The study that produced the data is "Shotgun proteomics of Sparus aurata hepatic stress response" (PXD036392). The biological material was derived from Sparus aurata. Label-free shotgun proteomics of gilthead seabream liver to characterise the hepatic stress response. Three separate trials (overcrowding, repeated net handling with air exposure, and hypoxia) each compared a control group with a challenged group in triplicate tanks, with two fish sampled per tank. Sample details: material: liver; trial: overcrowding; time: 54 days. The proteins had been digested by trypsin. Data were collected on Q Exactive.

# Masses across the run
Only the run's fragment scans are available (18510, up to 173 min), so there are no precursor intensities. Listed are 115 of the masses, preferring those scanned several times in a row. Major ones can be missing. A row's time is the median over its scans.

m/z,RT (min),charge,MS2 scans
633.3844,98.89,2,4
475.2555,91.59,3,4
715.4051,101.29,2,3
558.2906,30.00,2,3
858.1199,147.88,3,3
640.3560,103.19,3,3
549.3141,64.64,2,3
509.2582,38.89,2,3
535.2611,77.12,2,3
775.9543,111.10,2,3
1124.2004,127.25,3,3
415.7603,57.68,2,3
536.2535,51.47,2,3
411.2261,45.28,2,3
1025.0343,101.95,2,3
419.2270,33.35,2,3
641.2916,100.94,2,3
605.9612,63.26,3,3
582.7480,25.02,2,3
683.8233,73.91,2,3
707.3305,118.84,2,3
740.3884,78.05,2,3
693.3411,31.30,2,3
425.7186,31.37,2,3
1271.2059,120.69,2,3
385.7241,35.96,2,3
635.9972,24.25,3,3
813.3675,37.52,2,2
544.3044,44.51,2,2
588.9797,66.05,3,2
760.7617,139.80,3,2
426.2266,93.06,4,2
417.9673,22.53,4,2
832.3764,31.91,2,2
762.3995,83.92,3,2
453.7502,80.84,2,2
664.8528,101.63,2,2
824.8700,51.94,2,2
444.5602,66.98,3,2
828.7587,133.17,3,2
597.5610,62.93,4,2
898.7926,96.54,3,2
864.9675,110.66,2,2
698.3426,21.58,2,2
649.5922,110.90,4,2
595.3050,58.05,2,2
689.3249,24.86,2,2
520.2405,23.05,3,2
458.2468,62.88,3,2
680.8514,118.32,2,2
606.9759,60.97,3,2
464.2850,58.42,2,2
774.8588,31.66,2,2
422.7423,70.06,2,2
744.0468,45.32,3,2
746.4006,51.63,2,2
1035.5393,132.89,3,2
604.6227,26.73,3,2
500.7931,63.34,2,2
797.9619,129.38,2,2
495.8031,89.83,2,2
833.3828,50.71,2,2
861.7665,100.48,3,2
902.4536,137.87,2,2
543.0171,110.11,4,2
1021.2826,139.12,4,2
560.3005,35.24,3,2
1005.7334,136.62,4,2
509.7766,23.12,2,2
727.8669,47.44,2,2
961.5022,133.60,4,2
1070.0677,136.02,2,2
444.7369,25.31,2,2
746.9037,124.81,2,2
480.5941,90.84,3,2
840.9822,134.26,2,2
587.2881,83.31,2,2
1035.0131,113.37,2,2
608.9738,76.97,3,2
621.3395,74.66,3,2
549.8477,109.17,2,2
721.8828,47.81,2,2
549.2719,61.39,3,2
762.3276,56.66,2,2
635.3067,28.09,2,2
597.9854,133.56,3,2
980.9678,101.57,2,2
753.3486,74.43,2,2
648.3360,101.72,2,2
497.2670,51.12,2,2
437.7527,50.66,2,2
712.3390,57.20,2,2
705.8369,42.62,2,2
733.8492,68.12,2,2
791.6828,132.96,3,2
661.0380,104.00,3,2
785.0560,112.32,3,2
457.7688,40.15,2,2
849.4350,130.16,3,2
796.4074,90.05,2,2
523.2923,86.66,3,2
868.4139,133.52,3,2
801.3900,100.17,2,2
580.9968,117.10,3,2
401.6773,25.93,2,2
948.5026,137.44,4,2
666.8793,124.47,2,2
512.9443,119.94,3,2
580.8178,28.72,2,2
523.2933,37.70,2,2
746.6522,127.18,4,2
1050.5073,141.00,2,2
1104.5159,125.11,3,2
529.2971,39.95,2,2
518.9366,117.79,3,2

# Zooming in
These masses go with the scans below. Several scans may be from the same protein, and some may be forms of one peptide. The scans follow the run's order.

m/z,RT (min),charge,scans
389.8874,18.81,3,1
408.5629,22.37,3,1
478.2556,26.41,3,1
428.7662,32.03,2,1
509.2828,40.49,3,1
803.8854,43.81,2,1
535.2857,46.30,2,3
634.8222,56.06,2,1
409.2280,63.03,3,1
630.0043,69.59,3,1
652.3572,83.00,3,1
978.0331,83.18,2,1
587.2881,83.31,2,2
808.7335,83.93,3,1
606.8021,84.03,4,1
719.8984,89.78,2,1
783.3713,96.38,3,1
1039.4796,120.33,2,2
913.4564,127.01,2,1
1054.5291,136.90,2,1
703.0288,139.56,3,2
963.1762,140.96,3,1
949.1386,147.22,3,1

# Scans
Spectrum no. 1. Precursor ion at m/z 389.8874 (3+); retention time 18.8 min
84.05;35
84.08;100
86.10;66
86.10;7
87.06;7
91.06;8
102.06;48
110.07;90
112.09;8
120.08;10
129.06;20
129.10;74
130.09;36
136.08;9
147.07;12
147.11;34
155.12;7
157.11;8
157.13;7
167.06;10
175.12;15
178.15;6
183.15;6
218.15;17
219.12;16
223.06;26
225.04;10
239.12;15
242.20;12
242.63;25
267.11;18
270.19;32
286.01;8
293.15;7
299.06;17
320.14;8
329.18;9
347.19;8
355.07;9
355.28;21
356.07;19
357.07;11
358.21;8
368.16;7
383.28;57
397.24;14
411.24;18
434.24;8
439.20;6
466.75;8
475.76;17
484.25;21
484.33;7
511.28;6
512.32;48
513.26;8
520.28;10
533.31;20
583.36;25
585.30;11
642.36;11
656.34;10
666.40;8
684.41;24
Hits:
* RLIEATHEAK (secure, 99%)
Ions assigned: {"84.08": "imm(K-NH3)", "110.07": "imm(H)", "129.10": "y(1)-H2O+", "86.10": "imm(L/I)", "383.28": "b(3)+", "512.32": "b(4)+", "102.06": "imm(E)", "130.09": "y(1)-NH3+", "84.05": "imm(E-H2O)", "147.11": "y(1)+", "270.19": "b(2)+", "583.36": "b(5)+", "242.63": "y(4)++", "684.41": "b(6)+", "484.25": "y(4)+", "355.28": "a(3)+", "267.11": "int. HE", "411.24": "b(7)++", "218.15": "y(2)+", "475.76": "b(8)++", "239.12": "int. TH", "242.20": "a(2)+", "585.30": "y(5)+", "656.34": "y(6)+", "329.18": "y(3)-H2O+", "112.09": "imm(R-NH3)", "666.40": "b(6)-H2O+", "466.75": "b(8)-H2O++", "347.19": "y(3)+", "293.15": "y(5)++", "368.16": "int. THE", "484.33": "a(4)+", "511.28": "b(9)++", "439.20": "int. EATH"}

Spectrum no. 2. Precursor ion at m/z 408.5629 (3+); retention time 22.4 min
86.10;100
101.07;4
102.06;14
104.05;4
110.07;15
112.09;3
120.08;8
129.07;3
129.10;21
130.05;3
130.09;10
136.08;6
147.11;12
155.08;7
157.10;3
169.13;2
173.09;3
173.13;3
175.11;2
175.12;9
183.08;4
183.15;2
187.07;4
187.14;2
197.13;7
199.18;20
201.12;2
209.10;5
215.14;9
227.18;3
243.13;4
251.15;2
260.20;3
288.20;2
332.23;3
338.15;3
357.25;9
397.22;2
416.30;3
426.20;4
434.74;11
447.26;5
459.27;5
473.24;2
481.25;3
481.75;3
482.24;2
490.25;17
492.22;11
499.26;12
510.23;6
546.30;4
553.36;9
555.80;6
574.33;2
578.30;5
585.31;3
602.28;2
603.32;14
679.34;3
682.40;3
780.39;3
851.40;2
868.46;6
Hits:
* LLEGEEHRLK (secure, 99%)
Ions assigned: {"86.10": "imm(L/I)", "129.10": "y(1)-H2O+", "199.18": "a(2)+", "490.25": "y(8)-H2O++", "110.07": "imm(H)", "102.06": "imm(E)", "147.11": "y(1)+", "499.26": "y(8)++", "434.74": "y(7)++", "130.09": "y(1)-NH3+", "215.14": "int. LE-CO", "553.36": "y(4)+", "868.46": "y(7)+", "555.80": "y(9)++", "243.13": "int. LE", "187.07": "int. EG", "416.30": "y(3)+", "227.18": "b(2)+", "682.40": "y(5)+", "260.20": "y(2)+", "112.09": "imm(R-NH3)", "397.22": "y(6)-H2O++"}
Further peaks fit a co-eluting peptide: EAEITTMDGKK, 3+, precursor 408.20. Ions: y(3)+ 332.23, y(4)+ 447.26, y(5)+ 578.30, y(6)+ 679.34, y(7)+ 780.39

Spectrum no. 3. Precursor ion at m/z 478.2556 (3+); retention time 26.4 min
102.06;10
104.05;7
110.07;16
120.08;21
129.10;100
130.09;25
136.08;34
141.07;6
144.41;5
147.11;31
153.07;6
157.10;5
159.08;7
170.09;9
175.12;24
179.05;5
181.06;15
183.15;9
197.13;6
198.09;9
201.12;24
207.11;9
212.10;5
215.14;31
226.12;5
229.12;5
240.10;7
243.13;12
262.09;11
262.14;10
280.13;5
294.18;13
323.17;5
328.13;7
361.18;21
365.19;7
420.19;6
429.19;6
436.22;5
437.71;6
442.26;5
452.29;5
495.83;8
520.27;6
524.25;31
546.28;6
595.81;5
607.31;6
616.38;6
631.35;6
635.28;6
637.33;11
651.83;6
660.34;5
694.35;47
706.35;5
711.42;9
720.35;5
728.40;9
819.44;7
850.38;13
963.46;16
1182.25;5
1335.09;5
Hits:
* LEVKLDTEDKDK (secure, 99%)
Ions assigned: {"129.10": "y(1)-H2O+", "215.14": "a(2)+", "147.11": "y(1)+", "130.09": "y(1)-NH3+", "963.46": "y(8)+", "850.38": "y(7)+", "243.13": "b(2)+", "102.06": "imm(E)", "262.14": "y(2)+", "546.28": "y(9)++", "452.29": "b(4)-H2O+", "595.81": "y(10)++", "660.34": "y(11)++"}

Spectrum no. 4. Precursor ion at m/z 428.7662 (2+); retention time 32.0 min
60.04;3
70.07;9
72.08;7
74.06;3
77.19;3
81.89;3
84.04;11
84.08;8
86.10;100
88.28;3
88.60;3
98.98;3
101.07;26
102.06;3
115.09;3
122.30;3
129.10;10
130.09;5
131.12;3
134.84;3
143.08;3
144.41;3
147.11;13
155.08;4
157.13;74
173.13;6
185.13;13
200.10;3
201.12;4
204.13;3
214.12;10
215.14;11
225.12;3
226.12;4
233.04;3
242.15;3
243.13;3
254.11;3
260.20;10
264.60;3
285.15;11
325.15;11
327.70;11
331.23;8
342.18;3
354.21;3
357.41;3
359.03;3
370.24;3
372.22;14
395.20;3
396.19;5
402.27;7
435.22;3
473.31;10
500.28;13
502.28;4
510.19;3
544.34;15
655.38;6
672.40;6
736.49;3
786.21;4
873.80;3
Hits:
* ALQAAAALK (secure, 99%)
Ions assigned: {"86.10": "imm(L/I)", "157.13": "a(2)+", "101.07": "imm(Q)", "544.34": "y(6)+", "185.13": "b(2)+", "147.11": "y(1)+", "84.04": "imm(Q-NH3)", "285.15": "int. AAAA", "129.10": "y(1)-H2O+", "473.31": "y(5)+", "260.20": "y(2)+", "214.12": "int. AAA", "331.23": "y(3)+", "84.08": "imm(K-NH3)", "402.27": "y(4)+", "655.38": "y(7)-NH3+", "672.40": "y(7)+", "130.09": "y(1)-NH3+", "342.18": "int. QAAA", "242.15": "int. LQ", "143.08": "int. AA", "200.10": "int. QA", "115.09": "int. AA-CO"}

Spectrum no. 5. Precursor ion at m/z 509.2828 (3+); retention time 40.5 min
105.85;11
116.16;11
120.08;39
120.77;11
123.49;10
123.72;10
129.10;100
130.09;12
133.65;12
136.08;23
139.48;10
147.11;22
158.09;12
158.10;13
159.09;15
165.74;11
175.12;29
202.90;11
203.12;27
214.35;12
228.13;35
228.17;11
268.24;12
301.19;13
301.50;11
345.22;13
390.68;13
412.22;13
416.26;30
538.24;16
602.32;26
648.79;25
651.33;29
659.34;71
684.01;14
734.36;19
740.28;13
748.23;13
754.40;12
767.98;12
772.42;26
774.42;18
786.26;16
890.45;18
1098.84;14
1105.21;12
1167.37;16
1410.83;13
Hits:
* VQTKAPEIGGEALGR (secure, 99%)
Ions assigned: {"659.34": "y(7)+", "228.13": "b(2)+", "416.26": "y(4)+", "175.12": "y(1)+", "772.42": "y(8)+", "602.32": "y(6)+", "345.22": "y(3)+", "301.19": "a(3)+", "754.40": "b(7)+", "158.09": "y(1)-NH3+"}

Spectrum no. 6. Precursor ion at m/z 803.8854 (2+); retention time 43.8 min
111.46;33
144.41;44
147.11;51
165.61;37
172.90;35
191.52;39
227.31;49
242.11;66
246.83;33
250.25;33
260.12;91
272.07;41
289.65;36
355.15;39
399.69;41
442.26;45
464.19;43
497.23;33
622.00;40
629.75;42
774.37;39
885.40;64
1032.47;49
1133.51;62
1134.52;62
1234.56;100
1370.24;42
Hits:
* TGTITTFEQAHNMR (probable, 90%)
Ions assigned: {"1234.56": "y(10)+", "260.12": "b(3)+", "242.11": "b(3)-H2O+", "885.40": "y(7)+", "1133.51": "y(9)+", "1032.47": "y(8)+"}

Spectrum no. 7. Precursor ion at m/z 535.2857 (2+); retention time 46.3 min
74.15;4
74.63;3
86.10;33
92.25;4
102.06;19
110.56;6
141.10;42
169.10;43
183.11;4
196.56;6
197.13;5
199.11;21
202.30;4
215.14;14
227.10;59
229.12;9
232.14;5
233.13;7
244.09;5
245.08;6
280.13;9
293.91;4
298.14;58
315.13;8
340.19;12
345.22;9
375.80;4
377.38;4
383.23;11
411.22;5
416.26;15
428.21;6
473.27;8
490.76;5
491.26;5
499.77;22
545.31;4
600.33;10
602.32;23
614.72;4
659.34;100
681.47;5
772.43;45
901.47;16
Relative to scan 5, this peptide measures about 456.27 Da lighter. Recurring here: scan 5's y(3)+, y(4)+, y(6)+, y(7)+ and y(8)+. Shifted by that mass: scan 5's b(7)+ to 298.14 (b(3)+ here).
Hits:
* APEIGGEALGR (secure, 99%)
Ions assigned: {"659.34": "y(7)+", "227.10": "int. PE", "298.14": "b(3)+", "772.43": "y(8)+", "169.10": "b(2)+", "141.10": "a(2)+", "86.10": "imm(L/I)", "602.32": "y(6)+", "499.77": "y(10)++", "199.11": "int. PE-CO", "102.06": "imm(E)", "901.47": "y(9)+", "416.26": "y(4)+", "340.19": "int. PEI", "383.23": "a(4)+", "345.22": "y(3)+", "280.13": "b(3)-H2O+", "315.13": "int. GGEA", "491.26": "y(10)-H2O++ isotope", "232.14": "y(2)+", "244.09": "int. GGE", "490.76": "y(10)-H2O++", "411.22": "b(4)+", "545.31": "y(5)+"}

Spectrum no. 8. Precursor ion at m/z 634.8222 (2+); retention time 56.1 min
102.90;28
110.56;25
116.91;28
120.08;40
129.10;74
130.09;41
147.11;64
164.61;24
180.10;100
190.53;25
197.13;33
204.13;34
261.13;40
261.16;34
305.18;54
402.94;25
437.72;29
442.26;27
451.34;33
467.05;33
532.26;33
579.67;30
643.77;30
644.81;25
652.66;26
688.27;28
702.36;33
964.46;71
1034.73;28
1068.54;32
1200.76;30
Hits:
* RGFGNIGFDTGK (probable, 90%)
Ions assigned: {"129.10": "y(1)-H2O+", "964.46": "b(9)+", "147.11": "y(1)+", "305.18": "y(3)+", "130.09": "y(1)-NH3+", "120.08": "imm(F)", "204.13": "y(2)+", "532.26": "b(5)+", "702.36": "b(7)+"}

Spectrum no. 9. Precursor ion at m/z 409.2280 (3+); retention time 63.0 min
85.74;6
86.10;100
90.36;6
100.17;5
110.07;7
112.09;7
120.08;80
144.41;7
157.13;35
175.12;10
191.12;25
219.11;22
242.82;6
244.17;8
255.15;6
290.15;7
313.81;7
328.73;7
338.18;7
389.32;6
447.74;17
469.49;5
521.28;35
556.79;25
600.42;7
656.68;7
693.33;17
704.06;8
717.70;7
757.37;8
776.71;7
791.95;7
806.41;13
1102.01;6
Hits:
* LAFALSERYR (secure, 99%)
Ions assigned: {"86.10": "imm(L/I)", "120.08": "imm(F)", "521.28": "y(8)++", "157.13": "a(2)+", "191.12": "int. AF-CO", "556.79": "y(9)++", "219.11": "int. AF", "693.33": "y(5)-NH3+", "447.74": "y(7)++", "806.41": "y(6)-NH3+", "175.12": "y(1)+", "338.18": "y(2)+", "290.15": "int. AFA", "112.09": "imm(R-NH3)"}

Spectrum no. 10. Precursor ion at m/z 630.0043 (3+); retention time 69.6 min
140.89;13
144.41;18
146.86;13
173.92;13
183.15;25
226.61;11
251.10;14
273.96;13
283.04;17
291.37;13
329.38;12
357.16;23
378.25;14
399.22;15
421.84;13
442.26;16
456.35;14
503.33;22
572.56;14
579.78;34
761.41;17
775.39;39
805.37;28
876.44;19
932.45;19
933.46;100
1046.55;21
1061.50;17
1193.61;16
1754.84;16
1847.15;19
Hits:
* PLKPMQFLGDEETVRK (probable, 90%)
Ions assigned: {"933.46": "y(8)+", "775.39": "y(13)++", "183.15": "a(2)+", "357.16": "int. PMQ", "503.33": "y(4)+", "1046.55": "y(9)+", "876.44": "y(7)+", "761.41": "y(6)+", "1193.61": "y(10)+"}

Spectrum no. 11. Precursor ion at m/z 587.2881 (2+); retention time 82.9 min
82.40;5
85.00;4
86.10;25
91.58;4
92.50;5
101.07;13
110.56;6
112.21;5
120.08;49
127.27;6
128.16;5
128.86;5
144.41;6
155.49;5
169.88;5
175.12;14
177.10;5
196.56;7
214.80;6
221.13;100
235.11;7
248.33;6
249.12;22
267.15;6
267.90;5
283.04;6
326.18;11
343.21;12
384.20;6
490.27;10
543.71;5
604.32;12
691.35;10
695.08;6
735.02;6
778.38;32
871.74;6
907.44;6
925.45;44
Hits:
* TFFSSNFPAR (secure, 99%)
Ions assigned: {"221.13": "a(2)+", "120.08": "imm(F)", "925.45": "y(8)+", "778.38": "y(7)+", "249.12": "b(2)+", "175.12": "y(1)+", "604.32": "y(5)+", "343.21": "y(3)+", "326.18": "y(3)-NH3+", "691.35": "y(6)+", "490.27": "y(4)+", "235.11": "int. FS", "907.44": "y(8)-H2O+"}

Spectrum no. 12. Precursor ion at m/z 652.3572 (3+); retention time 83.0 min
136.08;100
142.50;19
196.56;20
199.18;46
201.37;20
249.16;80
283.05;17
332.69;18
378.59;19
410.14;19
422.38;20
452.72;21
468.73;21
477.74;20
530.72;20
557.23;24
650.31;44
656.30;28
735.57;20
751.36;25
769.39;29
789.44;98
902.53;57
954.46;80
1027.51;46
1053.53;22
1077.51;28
Hits:
* SSTSGHVLNAVIGSNSLALK (probable, 90%)
Ions assigned: {"789.44": "y(8)+", "954.46": "b(10)+", "902.53": "y(9)+", "769.39": "b(8)+", "656.30": "b(7)+", "557.23": "b(6)+", "1053.53": "b(11)+", "468.73": "b(10)-H2O++", "477.74": "b(10)++"}

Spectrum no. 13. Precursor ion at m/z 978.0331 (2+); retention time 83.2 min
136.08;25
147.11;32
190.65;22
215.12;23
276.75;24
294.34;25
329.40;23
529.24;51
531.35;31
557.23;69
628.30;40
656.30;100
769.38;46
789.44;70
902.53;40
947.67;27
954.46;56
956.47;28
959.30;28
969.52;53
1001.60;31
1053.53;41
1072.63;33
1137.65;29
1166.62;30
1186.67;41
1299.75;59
The same neutral mass as scan 12, at another charge and at about the same time. Recurring here: that scan's b(6)+, b(7)+, b(8)+, b(10)+, b(11)+, y(8)+ and y(9)+.
Hits:
* SSTSGHVLNAVIGSNSLALK (probable, 90%)
Ions assigned: {"656.30": "b(7)+", "789.44": "y(8)+", "557.23": "b(6)+", "1299.75": "y(13)+", "954.46": "b(10)+", "969.52": "precursor-NH3++", "529.24": "a(6)+", "769.38": "b(8)+", "1053.53": "b(11)+", "1186.67": "y(12)+", "902.53": "y(9)+", "628.30": "a(7)+", "1072.63": "y(11)+", "147.11": "y(1)+", "1001.60": "y(10)+", "531.35": "y(5)+", "1166.62": "b(12)+"}

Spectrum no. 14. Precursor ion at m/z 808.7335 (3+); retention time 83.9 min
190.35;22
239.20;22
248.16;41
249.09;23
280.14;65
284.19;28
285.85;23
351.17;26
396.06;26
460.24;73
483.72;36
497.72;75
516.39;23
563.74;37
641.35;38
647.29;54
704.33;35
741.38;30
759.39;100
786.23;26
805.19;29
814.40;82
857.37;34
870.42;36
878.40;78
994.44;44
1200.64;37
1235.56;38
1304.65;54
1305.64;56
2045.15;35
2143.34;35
Hits:
* AAHYEIGDHMVSLIQPTTPDTK (probable, 90%)
Ions assigned: {"759.39": "y(7)+", "497.72": "b(9)++", "460.24": "y(4)+", "280.14": "b(3)+", "647.29": "b(12)-H2O++", "994.44": "b(9)+", "248.16": "y(2)+", "641.35": "y(12)-H2O++", "1200.64": "y(11)+", "870.42": "y(8)-NH3+", "857.37": "b(8)+", "741.38": "y(7)-H2O+"}

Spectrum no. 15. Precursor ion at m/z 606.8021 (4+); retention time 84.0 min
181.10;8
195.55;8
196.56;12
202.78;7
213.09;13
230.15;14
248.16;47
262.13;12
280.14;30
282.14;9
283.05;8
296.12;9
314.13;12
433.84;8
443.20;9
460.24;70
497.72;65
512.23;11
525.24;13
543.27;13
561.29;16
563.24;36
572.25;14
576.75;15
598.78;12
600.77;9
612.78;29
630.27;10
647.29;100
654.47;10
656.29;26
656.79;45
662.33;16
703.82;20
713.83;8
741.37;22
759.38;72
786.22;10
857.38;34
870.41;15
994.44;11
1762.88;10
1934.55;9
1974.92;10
Same neutral mass as scan 14, at another charge and at about the same time. Recurring here: scan 14's b(3)+, b(8)+, b(9)+, b(9)++, y(2)+, y(4)+ and y(7)+.
Hits:
* AAHYEIGDHMVSLIQPTTPDTK (secure, 99%)
Ions assigned: {"647.29": "b(12)-H2O++", "759.38": "y(7)+", "460.24": "y(4)+", "497.72": "b(9)++", "248.16": "y(2)+", "563.24": "b(10)++", "857.38": "b(8)+", "280.14": "b(3)+", "612.78": "b(11)++", "656.29": "b(12)++", "741.37": "y(7)-H2O+", "703.82": "b(13)-H2O++", "561.29": "y(5)+", "662.33": "y(6)+", "870.41": "y(8)-NH3+", "572.25": "b(5)+", "230.15": "y(2)-H2O+", "213.09": "int. PD", "543.27": "y(5)-H2O+", "314.13": "int. TPD", "262.13": "b(3)-H2O+", "994.44": "b(9)+", "512.23": "int. PTTPD", "296.12": "int. TPD-H2O", "443.20": "b(4)+"}

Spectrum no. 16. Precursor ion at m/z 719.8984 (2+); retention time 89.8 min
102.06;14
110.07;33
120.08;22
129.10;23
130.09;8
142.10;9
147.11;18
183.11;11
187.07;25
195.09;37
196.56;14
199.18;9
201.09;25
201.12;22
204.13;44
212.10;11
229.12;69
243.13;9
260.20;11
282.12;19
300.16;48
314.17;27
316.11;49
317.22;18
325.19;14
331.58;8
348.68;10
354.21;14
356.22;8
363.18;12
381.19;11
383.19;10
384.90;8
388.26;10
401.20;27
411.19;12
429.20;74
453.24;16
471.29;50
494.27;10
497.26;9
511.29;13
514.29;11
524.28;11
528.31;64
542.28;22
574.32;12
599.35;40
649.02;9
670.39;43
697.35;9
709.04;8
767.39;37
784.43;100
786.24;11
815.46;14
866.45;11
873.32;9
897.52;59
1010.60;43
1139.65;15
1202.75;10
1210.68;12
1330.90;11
Hits:
* IDAELLNAAGPNLK (secure, 99%)
Ions assigned: {"784.43": "y(8)+", "429.20": "b(4)+", "229.12": "b(2)+", "528.31": "y(5)+", "897.52": "y(9)+", "471.29": "y(4)+", "316.11": "int. DAE", "300.16": "b(3)+", "670.39": "y(7)+", "1010.60": "y(10)+", "599.35": "y(6)+", "401.20": "a(4)+", "314.17": "int. AEL", "187.07": "int. DA", "201.09": "int. AE", "129.10": "y(1)-H2O+", "201.12": "a(2)+", "542.28": "b(5)+", "147.11": "y(1)+", "1139.65": "y(11)+", "325.19": "int. PNL", "102.06": "imm(E)", "511.29": "y(5)-NH3+", "1210.68": "y(12)+", "411.19": "b(4)-H2O+", "212.10": "int. PN", "260.20": "y(2)+", "514.29": "a(5)+", "243.13": "int. EL", "130.09": "y(1)-NH3+", "356.22": "int. ELL"}
Further peaks fit a co-eluting peptide: HGSVIMAAVGEAIGK, 2+, precursor 720.39. Ions: b(2)+ 195.09, y(2)+ 204.13, b(3)+ 282.12, y(3)+ 317.22, b(4)+ 381.19, y(4)+ 388.26, b(5)+ 494.27, y(6)+ 574.32, b(8)+ 767.39, y(9)+ 815.46, b(9)+ 866.45

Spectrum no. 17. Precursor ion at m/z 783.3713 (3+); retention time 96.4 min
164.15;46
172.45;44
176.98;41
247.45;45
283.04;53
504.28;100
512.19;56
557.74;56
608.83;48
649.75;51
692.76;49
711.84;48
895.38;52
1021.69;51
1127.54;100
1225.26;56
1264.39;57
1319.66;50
Hits:
* GGRDSQMYVVQPDTFYPPYK (uncertain, 60%)
Ions assigned: {"504.28": "y(4)+", "1127.54": "y(9)+", "895.38": "b(8)+"}

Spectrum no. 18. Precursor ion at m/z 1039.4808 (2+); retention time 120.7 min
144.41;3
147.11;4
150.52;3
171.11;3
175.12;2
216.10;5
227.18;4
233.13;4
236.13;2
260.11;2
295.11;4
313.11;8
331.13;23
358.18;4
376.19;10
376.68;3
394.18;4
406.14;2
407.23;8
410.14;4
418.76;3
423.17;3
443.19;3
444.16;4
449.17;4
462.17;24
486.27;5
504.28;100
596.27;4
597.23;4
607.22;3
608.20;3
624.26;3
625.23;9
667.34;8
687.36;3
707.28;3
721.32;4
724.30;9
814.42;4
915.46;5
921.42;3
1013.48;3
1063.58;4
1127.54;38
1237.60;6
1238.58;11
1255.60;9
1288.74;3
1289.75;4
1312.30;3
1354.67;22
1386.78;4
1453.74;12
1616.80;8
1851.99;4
Hits:
* DSQMYVVQPDTFYPPYK (secure, 99%)
Ions assigned: {"504.28": "y(4)+", "1127.54": "y(9)+", "462.17": "b(4)+", "331.13": "b(3)+", "1354.67": "y(11)+", "1453.74": "y(12)+", "1238.58": "y(10)-NH3+", "625.23": "b(5)+", "1255.60": "y(10)+", "724.30": "b(6)+", "667.34": "y(5)+", "313.11": "b(3)-H2O+", "407.23": "y(3)+", "1616.80": "y(13)+", "1237.60": "y(10)-H2O+", "216.10": "int. SQ", "915.46": "y(7)+", "486.27": "y(4)-H2O+", "444.16": "b(4)-H2O+", "721.32": "int. PDTFYP", "358.18": "int. YPP", "814.42": "y(6)+", "147.11": "y(1)+", "295.11": "int. MY", "394.18": "int. MYV", "597.23": "a(5)+", "607.22": "b(5)-H2O+", "707.28": "b(6)-NH3+", "624.26": "int. PDTFY", "423.17": "int. QMY", "608.20": "b(5)-NH3+", "260.11": "int. QM"}

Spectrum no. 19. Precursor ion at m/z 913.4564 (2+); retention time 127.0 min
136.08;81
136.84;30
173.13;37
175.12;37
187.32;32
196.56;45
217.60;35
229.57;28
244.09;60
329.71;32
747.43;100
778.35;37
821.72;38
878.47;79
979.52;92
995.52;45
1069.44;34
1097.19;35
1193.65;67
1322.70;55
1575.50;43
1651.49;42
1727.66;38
Hits:
* GGEM(+15.99)IETLTMGSTTLIR (probable, 90%)
Ions assigned: {"747.43": "y(7)+", "979.52": "y(9)+", "878.47": "y(8)+", "1193.65": "y(11)+", "244.09": "b(3)+", "1322.70": "y(12)+", "175.12": "y(1)+"}

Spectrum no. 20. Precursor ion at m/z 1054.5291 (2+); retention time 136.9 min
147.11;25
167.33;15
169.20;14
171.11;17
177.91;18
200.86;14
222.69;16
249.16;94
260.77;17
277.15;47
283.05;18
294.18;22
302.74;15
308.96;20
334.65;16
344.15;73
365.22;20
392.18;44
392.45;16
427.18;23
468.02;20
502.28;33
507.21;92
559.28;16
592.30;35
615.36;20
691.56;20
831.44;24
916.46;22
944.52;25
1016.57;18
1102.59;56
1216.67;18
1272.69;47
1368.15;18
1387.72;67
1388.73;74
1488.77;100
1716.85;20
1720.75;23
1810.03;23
Hits:
* YIDDLTN(+0.98)GLSALSELHAFK (secure, 99%)
Ions assigned: {"1488.77": "y(14)+", "249.16": "a(2)+", "507.21": "b(4)+", "1388.73": "y(13)+ isotope", "344.15": "int. IDD", "1387.72": "y(13)+", "1102.59": "y(10)+", "1272.69": "y(12)+", "277.15": "b(2)+", "392.18": "b(3)+", "502.28": "y(4)+", "944.52": "y(8)+", "147.11": "y(1)+", "831.44": "y(7)+", "294.18": "y(2)+", "916.46": "y(17)++", "365.22": "y(3)+", "615.36": "y(5)+", "171.11": "int. GL"}

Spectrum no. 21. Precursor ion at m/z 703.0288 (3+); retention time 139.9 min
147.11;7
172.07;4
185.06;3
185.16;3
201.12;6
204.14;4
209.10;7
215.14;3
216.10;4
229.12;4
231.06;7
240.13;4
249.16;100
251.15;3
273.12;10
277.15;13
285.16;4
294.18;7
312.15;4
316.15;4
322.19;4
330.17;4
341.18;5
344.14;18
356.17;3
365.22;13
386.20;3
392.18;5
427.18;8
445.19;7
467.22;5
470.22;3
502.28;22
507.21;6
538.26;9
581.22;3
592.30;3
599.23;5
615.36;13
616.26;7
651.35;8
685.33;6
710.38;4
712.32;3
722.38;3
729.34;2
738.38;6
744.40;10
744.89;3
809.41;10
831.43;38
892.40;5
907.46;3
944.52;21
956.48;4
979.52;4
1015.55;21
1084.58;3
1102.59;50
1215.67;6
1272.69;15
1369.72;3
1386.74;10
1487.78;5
Compared with scan 20, this peptide measures about 0.98 Da lighter. Recurring here: scan 20's y(2)+, y(3)+, y(4)+, y(5)+, y(7)+, y(8)+, y(10)+ and y(12)+. Moved by the same mass: scan 20's y(13)+ to 1386.74, y(14)+ to 1487.78.
Hits:
* YIDDLTNGLSALSELHAFK (secure, 99%)
Ions assigned: {"249.16": "a(2)+", "1102.59": "y(10)+", "831.43": "y(7)+", "502.28": "y(4)+", "944.52": "y(8)+", "1015.55": "y(9)+", "344.14": "int. IDD", "1272.69": "y(12)+", "277.15": "b(2)+", "615.36": "y(5)+", "365.22": "y(3)+", "744.40": "y(6)+", "1386.74": "y(13)+", "273.12": "int. TNG", "209.10": "int. HA", "231.06": "int. DD", "147.11": "y(1)+", "294.18": "y(2)+", "445.19": "int. DDLT", "201.12": "int. LS", "507.21": "b(4)+", "1215.67": "y(11)+", "892.40": "b(8)+", "392.18": "b(3)+", "1487.78": "y(14)+", "467.22": "int. SELH", "216.10": "int. TN", "330.17": "int. DLT", "172.07": "int. NG", "312.15": "int. DLT-H2O", "322.19": "int. LHA", "285.16": "int. NGL", "229.12": "int. ID", "1369.72": "y(13)-NH3+", "386.20": "int. LTNG", "907.46": "b(17)++", "1084.58": "y(10)-H2O+", "251.15": "int. LH", "215.14": "int. LT", "356.17": "int. HAF"}

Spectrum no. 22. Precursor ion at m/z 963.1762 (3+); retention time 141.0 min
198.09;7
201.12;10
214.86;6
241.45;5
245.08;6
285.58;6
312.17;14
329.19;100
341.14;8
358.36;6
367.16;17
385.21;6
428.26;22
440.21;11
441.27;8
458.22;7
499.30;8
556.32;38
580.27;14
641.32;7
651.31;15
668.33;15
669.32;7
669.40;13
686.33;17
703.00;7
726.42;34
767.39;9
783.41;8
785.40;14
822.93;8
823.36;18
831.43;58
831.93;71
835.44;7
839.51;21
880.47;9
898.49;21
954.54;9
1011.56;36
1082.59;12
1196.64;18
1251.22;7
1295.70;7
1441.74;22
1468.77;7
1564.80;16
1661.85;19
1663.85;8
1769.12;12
Hits:
* EATGVEVVLINTPPGDVNAGDLGLGAVPGR (secure, 99%)
Ions assigned: {"329.19": "y(3)+", "831.93": "y(18)++ isotope", "831.43": "y(18)++", "556.32": "y(6)+", "1011.56": "b(10)+", "726.42": "y(8)+", "428.26": "y(4)+", "898.49": "b(9)+", "839.51": "y(9)+", "1661.85": "y(18)+", "1196.64": "y(13)+", "367.16": "int. PPGD", "686.33": "b(7)+", "1564.80": "y(17)+", "668.33": "b(7)-H2O+", "785.40": "b(8)+", "580.27": "int. PPGDVN", "312.17": "y(3)-NH3+", "669.40": "y(7)+", "1082.59": "y(12)+", "440.21": "b(5)-H2O+", "767.39": "b(8)-H2O+", "954.54": "y(10)+", "880.47": "b(9)-H2O+", "341.14": "b(4)-H2O+", "499.30": "y(5)+", "441.27": "int. EVVL", "822.93": "y(18)-NH3++", "458.22": "b(5)+", "1295.70": "y(14)+", "385.21": "int. GVEV"}

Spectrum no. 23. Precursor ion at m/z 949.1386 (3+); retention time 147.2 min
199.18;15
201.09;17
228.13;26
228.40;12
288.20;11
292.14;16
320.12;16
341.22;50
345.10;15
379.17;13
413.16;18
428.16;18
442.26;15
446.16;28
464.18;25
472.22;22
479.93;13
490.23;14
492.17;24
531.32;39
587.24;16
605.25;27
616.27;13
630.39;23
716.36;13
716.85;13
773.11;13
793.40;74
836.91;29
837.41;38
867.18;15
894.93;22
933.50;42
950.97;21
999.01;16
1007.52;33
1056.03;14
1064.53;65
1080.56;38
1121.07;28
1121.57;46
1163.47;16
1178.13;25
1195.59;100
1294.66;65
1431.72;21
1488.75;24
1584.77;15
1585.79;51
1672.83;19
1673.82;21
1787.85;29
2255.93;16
Hits:
* (+27.99)-DGSGFLINLIDSPGHVDFSSEVTAALR (uncertain, 50%)
Ions assigned: {"1195.59": "y(11)+", "793.40": "y(15)++", "1064.53": "y(20)++", "1294.66": "y(12)+", "1585.79": "y(15)+", "341.22": "int. LIN", "1121.57": "y(21)++ isotope", "933.50": "y(9)+", "531.32": "y(5)+", "1080.56": "y(10)+", "837.41": "y(16)++ isotope", "1007.52": "y(19)++", "836.91": "y(16)++", "1787.85": "y(17)+", "1121.07": "y(21)++", "605.25": "b(6)+", "228.13": "int. IN", "464.18": "a(5)+", "1488.75": "y(14)+", "492.17": "b(5)+", "630.39": "y(6)+", "1673.82": "y(16)+ isotope", "950.97": "y(18)++", "1431.72": "y(13)+", "1672.83": "y(16)+", "292.14": "int. PGH", "587.24": "b(6)-H2O+", "345.10": "b(4)+", "1056.03": "y(20)-NH3++", "716.36": "y(13)++", "379.17": "int. SPGH", "288.20": "y(2)+"}

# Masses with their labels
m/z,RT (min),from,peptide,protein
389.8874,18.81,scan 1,RLIEATHEAK,grhprb
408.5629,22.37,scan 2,LLEGEEHRLK,LMNB2
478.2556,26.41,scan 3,LEVKLDTEDKDK,EEF2
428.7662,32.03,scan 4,ALQAAAALK,long-chain-fatty-acid--CoA ligase (A0A671VW23)
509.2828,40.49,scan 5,VQTKAPEIGGEALGR,Alpha-1 globin (Q19LH3)
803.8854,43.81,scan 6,TGTITTFEQAHNMR,EEF2
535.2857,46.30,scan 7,APEIGGEALGR,Alpha-1 globin (Q19LH3)
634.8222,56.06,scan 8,RGFGNIGFDTGK,fgb
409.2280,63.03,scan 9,LAFALSERYR,Alpha-1 globin (Q19LH3)
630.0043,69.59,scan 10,PLKPMQFLGDEETVRK,Phosphoglycerate mutase (A0A671YQM0)
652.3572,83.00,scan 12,SSTSGHVLNAVIGSNSLALK,GLYCTK
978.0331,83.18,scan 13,SSTSGHVLNAVIGSNSLALK,GLYCTK
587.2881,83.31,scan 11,TFFSSNFPAR,RIDA
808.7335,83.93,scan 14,AAHYEIGDHMVSLIQPTTPDTK,a variant or close relative of Uncharacterized protein (A0A671UC62)
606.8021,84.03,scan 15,AAHYEIGDHMVSLIQPTTPDTK,a variant or close relative of Uncharacterized protein (A0A671UC62)
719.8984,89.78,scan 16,IDAELLNAAGPNLK,grhprb
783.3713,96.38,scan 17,GGRDSQMYVVQPDTFYPPYK (uncertain),"fgb, if the peptide is right"
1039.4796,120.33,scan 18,DSQMYVVQPDTFYPPYK,fgb
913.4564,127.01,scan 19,GGEM(+15.99)IETLTMGSTTLIR,"Fatty acid-binding protein, liver-type (Q4QY75)"
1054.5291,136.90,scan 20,YIDDLTN(+0.98)GLSALSELHAFK,Alpha-1 globin (Q19LH3)
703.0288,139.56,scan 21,YIDDLTNGLSALSELHAFK,Alpha-1 globin (Q19LH3)
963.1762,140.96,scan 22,EATGVEVVLINTPPGDVNAGDLGLGAVPGR,HYI
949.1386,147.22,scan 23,(+27.99)-DGSGFLINLIDSPGHVDFSSEVTAALR (uncertain),"a variant or close relative of EEF2, if the peptide is right"

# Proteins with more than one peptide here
- Scans 1 and 16: 2 peptides of Glyoxylate reductase/hydroxypyruvate reductase (grhprb, A0A671UIE2). These scans cover residues 94-107 and 163-172 of its 366 residues.
- Scans 3 and 6: 2 peptides of Elongation factor 2 (EEF2, A0A671UK57). These scans cover residues 321-332 and 484-497 of its 860 residues. Scan 23 may belong here too.
- Scans 5, 7, 9, 20 and 21: 4 peptides of Alpha-1 globin (LOC115576217, Q19LH3). These scans cover residues 18-32, 75-93 and 135-144 of its 144 residues.
- Scans 8 and 18: 2 peptides of Fibrinogen beta chain (fgb, A0A671UJ46). These scans cover residues 253-269 and 303-314 of its 493 residues. Scan 17 may belong here too.